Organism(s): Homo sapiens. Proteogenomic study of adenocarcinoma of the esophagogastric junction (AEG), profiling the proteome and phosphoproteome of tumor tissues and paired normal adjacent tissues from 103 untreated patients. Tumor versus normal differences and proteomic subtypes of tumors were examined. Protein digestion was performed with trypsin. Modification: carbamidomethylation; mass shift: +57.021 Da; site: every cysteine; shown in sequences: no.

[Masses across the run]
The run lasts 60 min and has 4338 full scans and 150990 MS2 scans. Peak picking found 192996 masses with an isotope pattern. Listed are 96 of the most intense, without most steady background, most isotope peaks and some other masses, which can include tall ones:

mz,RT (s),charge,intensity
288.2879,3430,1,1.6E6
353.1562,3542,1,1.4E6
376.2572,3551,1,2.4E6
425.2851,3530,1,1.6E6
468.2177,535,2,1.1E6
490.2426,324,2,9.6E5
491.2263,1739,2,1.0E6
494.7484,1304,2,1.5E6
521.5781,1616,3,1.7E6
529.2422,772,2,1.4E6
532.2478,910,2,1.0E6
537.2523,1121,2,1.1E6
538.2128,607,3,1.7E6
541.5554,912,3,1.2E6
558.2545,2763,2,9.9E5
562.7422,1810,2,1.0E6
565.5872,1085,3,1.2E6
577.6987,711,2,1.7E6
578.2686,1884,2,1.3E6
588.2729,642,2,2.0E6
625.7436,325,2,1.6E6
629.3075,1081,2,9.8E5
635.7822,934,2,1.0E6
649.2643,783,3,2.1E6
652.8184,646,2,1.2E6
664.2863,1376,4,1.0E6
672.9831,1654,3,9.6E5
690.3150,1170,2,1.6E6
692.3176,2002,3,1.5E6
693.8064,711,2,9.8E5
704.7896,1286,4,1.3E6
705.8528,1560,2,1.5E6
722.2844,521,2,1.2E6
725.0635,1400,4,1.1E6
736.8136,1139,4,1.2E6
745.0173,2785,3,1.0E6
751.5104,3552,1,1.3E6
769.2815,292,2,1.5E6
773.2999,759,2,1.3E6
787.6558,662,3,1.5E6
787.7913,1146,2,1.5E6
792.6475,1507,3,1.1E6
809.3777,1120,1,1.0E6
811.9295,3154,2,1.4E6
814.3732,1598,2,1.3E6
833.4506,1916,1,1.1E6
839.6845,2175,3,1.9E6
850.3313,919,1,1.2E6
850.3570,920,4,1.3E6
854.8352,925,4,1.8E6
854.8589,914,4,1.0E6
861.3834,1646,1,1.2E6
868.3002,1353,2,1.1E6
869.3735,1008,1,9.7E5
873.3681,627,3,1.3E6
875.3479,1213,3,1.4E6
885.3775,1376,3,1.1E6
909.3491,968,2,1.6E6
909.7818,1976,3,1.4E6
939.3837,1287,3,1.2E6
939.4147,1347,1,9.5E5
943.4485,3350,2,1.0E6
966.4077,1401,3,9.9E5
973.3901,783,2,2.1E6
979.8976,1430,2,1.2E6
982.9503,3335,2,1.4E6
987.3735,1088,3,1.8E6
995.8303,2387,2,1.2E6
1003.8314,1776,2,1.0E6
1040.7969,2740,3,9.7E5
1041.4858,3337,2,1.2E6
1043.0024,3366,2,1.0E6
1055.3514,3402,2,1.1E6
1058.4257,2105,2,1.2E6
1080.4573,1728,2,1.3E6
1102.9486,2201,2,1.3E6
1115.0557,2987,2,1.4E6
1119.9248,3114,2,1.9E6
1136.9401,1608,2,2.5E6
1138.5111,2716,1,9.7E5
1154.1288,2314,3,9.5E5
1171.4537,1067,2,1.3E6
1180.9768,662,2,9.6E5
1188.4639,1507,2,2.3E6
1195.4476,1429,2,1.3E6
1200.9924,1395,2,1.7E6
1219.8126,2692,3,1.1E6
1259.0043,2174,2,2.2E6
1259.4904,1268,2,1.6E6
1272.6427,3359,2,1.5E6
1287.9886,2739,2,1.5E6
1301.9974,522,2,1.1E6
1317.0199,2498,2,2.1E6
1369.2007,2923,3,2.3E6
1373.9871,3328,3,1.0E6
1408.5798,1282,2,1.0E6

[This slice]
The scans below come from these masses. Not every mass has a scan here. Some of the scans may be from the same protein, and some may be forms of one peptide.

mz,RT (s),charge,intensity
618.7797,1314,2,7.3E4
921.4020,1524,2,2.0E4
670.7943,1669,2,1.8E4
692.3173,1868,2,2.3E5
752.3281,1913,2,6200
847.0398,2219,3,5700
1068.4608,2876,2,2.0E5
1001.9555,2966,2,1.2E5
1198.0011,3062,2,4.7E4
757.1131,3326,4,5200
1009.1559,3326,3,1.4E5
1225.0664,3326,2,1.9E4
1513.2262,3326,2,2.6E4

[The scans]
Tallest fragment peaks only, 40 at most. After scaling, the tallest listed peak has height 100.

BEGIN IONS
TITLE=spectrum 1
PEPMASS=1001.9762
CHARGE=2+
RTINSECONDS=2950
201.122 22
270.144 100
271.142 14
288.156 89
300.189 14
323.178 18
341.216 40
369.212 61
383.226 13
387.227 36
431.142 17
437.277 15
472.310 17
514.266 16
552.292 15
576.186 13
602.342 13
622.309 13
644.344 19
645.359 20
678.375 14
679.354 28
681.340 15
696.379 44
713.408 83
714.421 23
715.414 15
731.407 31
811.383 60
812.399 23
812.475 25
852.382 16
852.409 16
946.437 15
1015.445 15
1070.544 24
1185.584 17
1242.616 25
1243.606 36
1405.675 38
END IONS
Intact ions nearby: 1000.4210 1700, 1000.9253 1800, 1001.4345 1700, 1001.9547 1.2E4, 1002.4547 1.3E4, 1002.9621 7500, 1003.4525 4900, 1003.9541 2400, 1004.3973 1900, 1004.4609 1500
Likeliest peptide: SISVLYGDEEVPRS(ph)PFK
Estimated confidence: very strong
Protein: Filamin-A (FLNA, P21333)
Peaks accounted for: y(6) 811.38, b(2) +SI 201.12, b(3) +S 288.16, b(4) +V 387.23, y(6)-H3PO4 713.41, y(7)-H3PO4 812.48, y(9)-H3PO4 1070.54, y(10)-H3PO4 1185.58, y(11)-H3PO4 1242.62, y(12)-H3PO4 1405.68, b(3)-H2O 270.14, b(4)-H2O 369.21, b(6)-H2O 645.36, b(9)-H2O 946.44, int(ISV) 300.19, int(GDEE) 431.14

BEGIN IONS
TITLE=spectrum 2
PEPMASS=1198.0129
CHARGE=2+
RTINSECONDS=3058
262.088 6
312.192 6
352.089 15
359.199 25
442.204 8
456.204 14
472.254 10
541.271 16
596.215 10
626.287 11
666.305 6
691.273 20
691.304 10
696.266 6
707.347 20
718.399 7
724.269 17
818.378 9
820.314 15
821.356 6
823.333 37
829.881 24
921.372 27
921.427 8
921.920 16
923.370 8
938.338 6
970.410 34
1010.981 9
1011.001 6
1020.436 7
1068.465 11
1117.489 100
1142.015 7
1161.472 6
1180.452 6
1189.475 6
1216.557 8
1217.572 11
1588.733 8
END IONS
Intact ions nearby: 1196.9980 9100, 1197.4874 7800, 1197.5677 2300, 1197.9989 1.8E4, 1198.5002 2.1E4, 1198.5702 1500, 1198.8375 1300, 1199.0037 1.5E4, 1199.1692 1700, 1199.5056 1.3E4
Likeliest peptide: DGSPVPSS(ph)PFQVPVTEGCDPSR
Estimated confidence: moderate
Lower-ranked matches: DGSPVPS(ph)SPFQVPVTEGCDPSR [very weak]
Protein: Filamin-A (FLNA, P21333)
Peaks accounted for, taking the likeliest candidate: y(3) +PSR 359.20, y(6) +GCD 691.27, y(7) +E 820.31, y(8) +T 921.37, y(9) +V 1020.44, y(10) +P 1117.49, y(11) +V 1216.56, y(14) +PFQ 1588.73, y(17)(2+) +PSS(ph) 970.41, y(19)(2+) +PV 1068.47, b(5) 456.20, y(17)-H3PO4(2+) 921.43, b(11)-H2O 1161.47, parent-NH3(2+) 1189.48, int(PSS(ph)) 352.09, int(PFQV) 472.25, int(PSS(ph)PFQ) 724.27

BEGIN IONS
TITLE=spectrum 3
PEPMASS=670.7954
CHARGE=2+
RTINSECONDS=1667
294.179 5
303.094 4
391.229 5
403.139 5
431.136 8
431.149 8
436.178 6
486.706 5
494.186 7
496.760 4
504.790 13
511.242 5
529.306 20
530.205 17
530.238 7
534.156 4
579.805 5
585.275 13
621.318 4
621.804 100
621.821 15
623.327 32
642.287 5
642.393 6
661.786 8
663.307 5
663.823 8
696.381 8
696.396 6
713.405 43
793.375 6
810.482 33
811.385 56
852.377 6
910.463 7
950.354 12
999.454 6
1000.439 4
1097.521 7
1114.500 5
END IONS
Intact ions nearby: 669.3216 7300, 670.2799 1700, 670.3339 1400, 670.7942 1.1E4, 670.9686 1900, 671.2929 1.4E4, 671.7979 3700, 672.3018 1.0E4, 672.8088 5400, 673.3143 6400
Likeliest peptide: GDEEVPRS(ph)PFK
Estimated confidence: very strong
Protein: Filamin-A (FLNA, P21333)
Peaks accounted for: y(2) +FK 294.18, y(3) +P 391.23, y(6) +PRS(ph) 811.39, y(7) +V 910.46, y(10)(2+) +DEE 642.29, b(4) 431.14, b(5) +V 530.21, b(8) +PRS(ph) 950.35, y(6)-H3PO4 713.41, y(6)-H2O 793.38, y(8)-H2O(2+) 511.24, b(8)-H3PO4 852.38, parent-H3PO4(2+) 621.80, parent-H2O(2+) 661.79

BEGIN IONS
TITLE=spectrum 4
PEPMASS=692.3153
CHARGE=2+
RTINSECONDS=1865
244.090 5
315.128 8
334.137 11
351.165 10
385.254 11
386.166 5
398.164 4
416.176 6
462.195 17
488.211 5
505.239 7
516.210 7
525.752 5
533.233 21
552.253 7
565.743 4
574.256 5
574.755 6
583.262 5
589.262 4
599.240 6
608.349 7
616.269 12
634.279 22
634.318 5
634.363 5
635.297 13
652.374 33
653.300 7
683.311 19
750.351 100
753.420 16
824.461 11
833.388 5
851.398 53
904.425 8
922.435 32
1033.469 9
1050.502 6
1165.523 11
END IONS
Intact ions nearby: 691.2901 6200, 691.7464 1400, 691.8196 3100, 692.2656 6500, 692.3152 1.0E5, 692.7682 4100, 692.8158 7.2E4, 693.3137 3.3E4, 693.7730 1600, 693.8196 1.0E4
Likeliest peptide: FADQATPTS(ph)PIR
Estimated confidence: very strong
Protein: Filamin-A (FLNA, P21333)
Peaks accounted for: y(3) +PIR 385.25, y(4) +S(ph) 552.25, y(5) +T 653.30, y(6) +P 750.35, y(7) +T 851.40, y(8) +A 922.44, y(9) +Q 1050.50, y(9)(2+) 525.75, y(10) +D 1165.52, y(10)(2+) 583.26, b(3) +FAD 334.14, b(4) +Q 462.20, b(5) +A 533.23, b(6) +T 634.28, y(6)-H3PO4 652.37, y(7)-H3PO4 753.42, y(7)-H2O 833.39, y(8)-H3PO4 824.46, y(8)-H2O 904.43, y(9)-NH3 1033.47, y(10)-H2O(2+) 574.26, y(10)-NH3(2+) 574.76, b(5)-NH3 516.21, b(6)-H2O 616.27, a(5) 505.24, parent-H2O(2+) 683.31, int(DQ) 244.09, int(ADQ) 315.13, int(ADQA) 386.17, int(DQAT) 416.18

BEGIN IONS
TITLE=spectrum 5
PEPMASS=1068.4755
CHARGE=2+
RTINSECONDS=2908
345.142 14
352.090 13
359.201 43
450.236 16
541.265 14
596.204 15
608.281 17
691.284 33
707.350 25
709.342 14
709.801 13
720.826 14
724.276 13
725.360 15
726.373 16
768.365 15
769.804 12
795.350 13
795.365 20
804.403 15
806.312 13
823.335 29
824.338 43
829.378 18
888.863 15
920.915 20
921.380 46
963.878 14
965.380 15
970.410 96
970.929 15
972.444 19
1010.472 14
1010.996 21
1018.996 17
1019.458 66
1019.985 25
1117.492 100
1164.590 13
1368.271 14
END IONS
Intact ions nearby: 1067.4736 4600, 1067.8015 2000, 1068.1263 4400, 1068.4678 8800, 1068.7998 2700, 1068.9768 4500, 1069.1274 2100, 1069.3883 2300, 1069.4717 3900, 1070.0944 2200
Likeliest peptide: PVPSS(ph)PFQVPVTEGCDPSR
Estimated confidence: strong
Lower-ranked matches: PVPS(ph)SPFQVPVTEGCDPSR [very weak]
Protein: Filamin-A (FLNA, P21333)
Peaks accounted for, taking the likeliest candidate: y(3) +PSR 359.20, y(6) +GCD 691.28, y(8) +TE 921.38, y(10) +PV 1117.49, y(17)(2+) 970.41, b(9) 1019.46, y(15)-H3PO4(2+) 829.38, b(5)-H3PO4 450.24, int(PSS(ph)) 352.09

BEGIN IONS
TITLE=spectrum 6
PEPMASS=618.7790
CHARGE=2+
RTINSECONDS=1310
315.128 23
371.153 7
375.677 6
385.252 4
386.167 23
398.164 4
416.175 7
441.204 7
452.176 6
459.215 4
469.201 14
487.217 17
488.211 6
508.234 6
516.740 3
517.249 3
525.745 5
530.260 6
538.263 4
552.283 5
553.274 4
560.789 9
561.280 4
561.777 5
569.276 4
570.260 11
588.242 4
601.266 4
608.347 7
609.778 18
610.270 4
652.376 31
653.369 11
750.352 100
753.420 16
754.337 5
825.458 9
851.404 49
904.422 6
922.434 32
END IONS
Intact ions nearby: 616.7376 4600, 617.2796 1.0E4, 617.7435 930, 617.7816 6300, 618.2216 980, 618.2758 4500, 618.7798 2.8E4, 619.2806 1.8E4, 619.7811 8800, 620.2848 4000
Against scan 4, the neutral mass is about 147.07 Da lighter. Recurring here: that scan's y(3), y(6), y(7), y(8) and y(9)(2+). Moved by the same mass: scan 4's b(4) to 315.13 (b(3) here), b(5) to 386.17 (b(4) here), b(6) to 487.22 (b(5) here).
Likeliest peptide: ADQATPTS(ph)PIR
Estimated confidence: strong
Lower-ranked matches: ADQATPT(ph)SPIR [very weak]
Protein: Filamin-A (FLNA, P21333)
Peaks accounted for, taking the likeliest candidate: y(3) +PIR 385.25, y(6) +PTS(ph) 750.35, y(6)(2+) 375.68, y(7) +T 851.40, y(8) +A 922.43, y(9)(2+) +Q 525.75, b(3) +ADQ 315.13, b(4) +A 386.17, b(5) +T 487.22, y(6)-H3PO4 652.38, y(7)-H3PO4 753.42, y(8)-H2O 904.42, y(9)-H2O(2+) 516.74, y(9)-NH3(2+) 517.25, b(5)-H2O 469.20, b(8)-H3PO4 754.34, a(5) 459.22, parent-H2O(2+) 609.78, parent-NH3(2+) 610.27, int(DQAT) 416.18

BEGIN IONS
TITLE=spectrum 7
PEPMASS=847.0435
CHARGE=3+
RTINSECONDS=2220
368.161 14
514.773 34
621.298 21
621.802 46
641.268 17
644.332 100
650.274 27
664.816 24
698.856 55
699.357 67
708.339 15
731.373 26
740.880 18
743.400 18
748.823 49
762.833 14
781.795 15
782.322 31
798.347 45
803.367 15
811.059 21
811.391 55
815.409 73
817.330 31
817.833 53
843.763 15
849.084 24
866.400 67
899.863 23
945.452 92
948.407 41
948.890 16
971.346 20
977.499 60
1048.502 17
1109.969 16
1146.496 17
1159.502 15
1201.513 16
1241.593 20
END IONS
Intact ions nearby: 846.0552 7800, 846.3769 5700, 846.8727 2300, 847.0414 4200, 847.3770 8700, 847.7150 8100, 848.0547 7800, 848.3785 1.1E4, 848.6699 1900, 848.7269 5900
Likeliest peptide: T(ph)HIQDNHDGTYTVAYVPDVTGR
Estimated confidence: very weak
Lower-ranked matches: THIQDNHDGTY(ph)TVAYVPDVTGR [very weak]; THIQDNHDGTYT(ph)VAYVPDVTGR [very weak]
Protein: Filamin-A (FLNA, P21333), if the peptide is right
Peaks accounted for, taking the likeliest candidate: y(6) 644.33, y(7) +V 743.40, y(9) +AY 977.50, b(14)(2+) 817.33, b(14)(2+) isotope 817.83

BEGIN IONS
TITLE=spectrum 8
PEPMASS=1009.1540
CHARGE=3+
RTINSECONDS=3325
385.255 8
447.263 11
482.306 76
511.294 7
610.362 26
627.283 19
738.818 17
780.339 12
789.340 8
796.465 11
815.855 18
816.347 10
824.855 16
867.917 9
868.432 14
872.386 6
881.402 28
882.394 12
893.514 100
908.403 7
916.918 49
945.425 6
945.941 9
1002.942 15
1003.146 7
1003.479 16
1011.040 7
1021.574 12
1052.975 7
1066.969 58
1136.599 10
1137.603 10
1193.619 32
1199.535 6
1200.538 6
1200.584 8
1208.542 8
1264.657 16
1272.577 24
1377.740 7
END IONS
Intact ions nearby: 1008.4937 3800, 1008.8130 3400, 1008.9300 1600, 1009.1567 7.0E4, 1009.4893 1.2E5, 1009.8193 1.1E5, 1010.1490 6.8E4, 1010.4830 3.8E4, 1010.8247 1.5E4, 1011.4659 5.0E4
Likeliest peptide: FGGEHVPNS(ph)PFQVTALAGDQPSVQPPLR
Estimated confidence: very strong
Protein: Filamin-A (FLNA, P21333)
Peaks accounted for: y(3) +PLR 385.26, y(4) +P 482.31, y(5) +Q 610.36, y(7) +SV 796.47, y(8) +P 893.51, y(8)(2+) 447.26, y(9) +Q 1021.57, y(9)(2+) 511.29, y(10) +D 1136.60, y(11) +G 1193.62, y(12) +A 1264.66, y(13) +L 1377.74, y(19)(2+) 1011.04, b(6) 627.28, b(13)(2+) 738.82, b(14)(2+) +T 789.34, b(15)(2+) +A 824.86, b(16)(2+) +L 881.40, b(17)(2+) +A 916.92, b(18)(2+) +G 945.43, b(19)(2+) +D 1002.94, b(20)(2+) +Q 1066.97, b(23)(2+) +PSV 1208.54, b(24)(2+) +Q 1272.58, b(14)-H2O(2+) 780.34, b(15)-H2O(2+) 815.86, b(15)-NH3(2+) 816.35, b(16)-H2O(2+) 872.39, b(17)-NH3(2+) 908.40, b(23)-H2O(2+) 1199.54, parent-H2O(3+) 1003.15, parent-NH3(3+) 1003.48, y(10) isotope 1137.60

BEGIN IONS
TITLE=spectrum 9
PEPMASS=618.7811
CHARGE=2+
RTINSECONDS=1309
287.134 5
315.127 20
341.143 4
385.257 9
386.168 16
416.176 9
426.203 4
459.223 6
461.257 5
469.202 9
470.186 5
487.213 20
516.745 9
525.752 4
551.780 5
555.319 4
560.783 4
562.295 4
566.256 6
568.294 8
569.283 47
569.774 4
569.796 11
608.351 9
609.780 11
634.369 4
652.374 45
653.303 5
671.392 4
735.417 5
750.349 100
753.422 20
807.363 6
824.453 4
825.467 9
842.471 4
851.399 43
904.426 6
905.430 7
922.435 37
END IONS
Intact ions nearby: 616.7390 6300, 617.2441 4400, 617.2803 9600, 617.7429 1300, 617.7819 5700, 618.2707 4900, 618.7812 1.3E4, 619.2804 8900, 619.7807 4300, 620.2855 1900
The same precursor as scan 6 and at about the same time. The peaks in common include scan 6's b(3), b(4), b(5), y(3), y(6), y(7), y(8) and y(9)(2+).
Likeliest peptide: ADQATPTS(ph)PIR
Estimated confidence: strong
Lower-ranked matches: ADQATPT(ph)SPIR [very weak]
Protein: Filamin-A (FLNA, P21333)
Peaks accounted for, taking the likeliest candidate: y(3) +PIR 385.26, y(5) +TS(ph) 653.30, y(6) +P 750.35, y(7) +T 851.40, y(7)(2+) 426.20, y(8) +A 922.44, y(9)(2+) +Q 525.75, b(3) +ADQ 315.13, b(4) +A 386.17, b(5) +T 487.21, y(5)-H3PO4 555.32, y(6)-H3PO4 652.37, y(7)-H3PO4 753.42, y(8)-H3PO4 824.45, y(8)-H2O 904.43, y(9)-H2O(2+) 516.75, b(5)-H2O 469.20, b(5)-NH3 470.19, b(6)-H2O 566.26, a(3) 287.13, parent-H3PO4(2+) 569.80, parent-H2O(2+) 609.78, int(DQAT) 416.18

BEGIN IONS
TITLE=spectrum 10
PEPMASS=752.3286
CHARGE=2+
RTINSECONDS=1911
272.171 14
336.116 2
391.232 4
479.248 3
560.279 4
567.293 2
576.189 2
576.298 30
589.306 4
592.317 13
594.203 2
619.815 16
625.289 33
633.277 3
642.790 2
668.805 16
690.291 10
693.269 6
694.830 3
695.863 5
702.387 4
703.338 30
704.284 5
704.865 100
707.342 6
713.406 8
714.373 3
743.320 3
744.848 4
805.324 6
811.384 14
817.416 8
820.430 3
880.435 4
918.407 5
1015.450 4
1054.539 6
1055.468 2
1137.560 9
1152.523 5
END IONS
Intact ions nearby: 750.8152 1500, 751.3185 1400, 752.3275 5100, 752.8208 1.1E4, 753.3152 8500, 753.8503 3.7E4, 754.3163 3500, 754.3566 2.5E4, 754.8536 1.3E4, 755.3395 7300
Against scan 3, this peptide measures about 163.07 Da heavier. The peaks in common include that scan's y(3) and y(6). Moved by the same mass: that scan's b(4) to 594.20 (b(5) here), b(5) to 693.27 (b(6) here).
Likeliest peptide: YGDEEVPRS(ph)PFK
Estimated confidence: moderate
Protein: Filamin-A (FLNA, P21333), if the peptide is right
Peaks accounted for: y(3) +PFK 391.23, y(6) +PRS(ph) 811.38, b(3) +YGD 336.12, b(5) +EE 594.20, b(6) +V 693.27, y(6)-H3PO4 713.41, y(10)-H2O(2+) 633.28, b(5)-H2O 576.19, b(9)-H3PO4 1015.45, parent-H3PO4(2+) 703.34, parent-H2O(2+) 743.32

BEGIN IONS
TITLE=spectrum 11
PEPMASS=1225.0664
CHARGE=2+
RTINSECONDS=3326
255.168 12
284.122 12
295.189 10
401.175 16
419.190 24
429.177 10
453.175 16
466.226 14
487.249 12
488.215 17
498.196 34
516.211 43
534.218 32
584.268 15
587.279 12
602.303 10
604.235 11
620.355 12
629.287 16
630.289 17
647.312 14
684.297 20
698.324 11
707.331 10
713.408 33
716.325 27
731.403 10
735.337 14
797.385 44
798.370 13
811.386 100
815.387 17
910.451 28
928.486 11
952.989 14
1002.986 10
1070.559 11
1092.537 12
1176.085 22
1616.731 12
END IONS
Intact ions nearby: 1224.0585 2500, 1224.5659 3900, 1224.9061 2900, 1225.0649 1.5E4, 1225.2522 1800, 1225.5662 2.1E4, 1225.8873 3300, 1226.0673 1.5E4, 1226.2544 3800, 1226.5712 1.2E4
Likeliest peptide: EGPYSISVLYGDEEVPRS(ph)PFK
Estimated confidence: strong
Protein: Filamin-A (FLNA, P21333)
Peaks accounted for: y(6) 811.39, y(7) +V 910.45, y(13) 1616.73, b(3) +EGP 284.12, b(5) +YS 534.22, b(6) +I 647.31, y(6)-H3PO4 713.41, y(9)-H3PO4 1070.56, y(17)-H3PO4(2+) 952.99, b(4)-H2O 429.18, b(5)-H2O 516.21, b(6)-H2O 629.29, b(7)-H2O 716.33, b(8)-H2O 815.39, b(9)-H2O 928.49, parent-H3PO4(2+) 1176.09

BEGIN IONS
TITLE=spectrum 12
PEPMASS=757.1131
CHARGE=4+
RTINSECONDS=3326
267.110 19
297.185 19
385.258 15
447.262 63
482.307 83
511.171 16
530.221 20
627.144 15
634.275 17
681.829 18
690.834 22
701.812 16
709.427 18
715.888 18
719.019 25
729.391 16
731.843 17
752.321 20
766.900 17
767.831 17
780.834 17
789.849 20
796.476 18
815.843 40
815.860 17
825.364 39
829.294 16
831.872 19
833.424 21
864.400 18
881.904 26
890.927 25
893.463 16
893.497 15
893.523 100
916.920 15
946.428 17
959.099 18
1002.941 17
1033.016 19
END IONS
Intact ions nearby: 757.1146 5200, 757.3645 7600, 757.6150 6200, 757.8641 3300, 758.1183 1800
Same neutral mass as scan 8, at another charge and at about the same time. Recurring here: scan 8's b(17)(2+), b(19)(2+), y(3), y(4), y(7), y(8) and y(8)(2+).
Likeliest peptide: FGGEHVPNS(ph)PFQVTALAGDQPSVQPPLR
Estimated confidence: strong
Protein: Filamin-A (FLNA, P21333)
Peaks accounted for: y(3) +PLR 385.26, y(4) +P 482.31, y(6) +VQ 709.43, y(7) +S 796.48, y(8) +P 893.52, y(8)(2+) 447.26, b(17)(2+) 916.92, b(19)(2+) +GD 1002.94, y(14)-H2O(2+) 715.89, y(15)-NH3(2+) 766.90, b(14)-NH3(2+) 780.83, b(15)-H2O(2+) 815.86, int(EH) 267.11

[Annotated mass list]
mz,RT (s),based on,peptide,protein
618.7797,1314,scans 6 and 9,ADQATPTS(ph)PIR (site uncertain),FLNA
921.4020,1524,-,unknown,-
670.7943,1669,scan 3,GDEEVPRS(ph)PFK,FLNA
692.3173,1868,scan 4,FADQATPTS(ph)PIR,FLNA
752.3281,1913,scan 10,YGDEEVPRS(ph)PFK (uncertain),"FLNA, if the peptide is right"
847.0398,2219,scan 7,T(ph)HIQDNHDGTYTVAYVPDVTGR (only a guess),"FLNA, if the peptide is right"
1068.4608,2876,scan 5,PVPSS(ph)PFQVPVTEGCDPSR (site uncertain),FLNA
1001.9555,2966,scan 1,SISVLYGDEEVPRS(ph)PFK,FLNA
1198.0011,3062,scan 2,DGSPVPSS(ph)PFQVPVTEGCDPSR (site uncertain),FLNA
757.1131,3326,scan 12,FGGEHVPNS(ph)PFQVTALAGDQPSVQPPLR,FLNA
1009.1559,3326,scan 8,FGGEHVPNS(ph)PFQVTALAGDQPSVQPPLR,FLNA
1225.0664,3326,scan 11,EGPYSISVLYGDEEVPRS(ph)PFK,FLNA
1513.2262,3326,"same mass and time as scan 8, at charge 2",FGGEHVPNS(ph)PFQVTALAGDQPSVQPPLR,FLNA

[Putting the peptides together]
- Scans 1, 2, 3, 4, 5, 6, 8, 9, 11 and 12: 8 peptides of Filamin-A (FLNA, P21333). These scans cover residues 852-863, 1336-1357, 1516-1536 and 1726-1753 of its 2647 residues. Scans 7 and 10 may belong here too.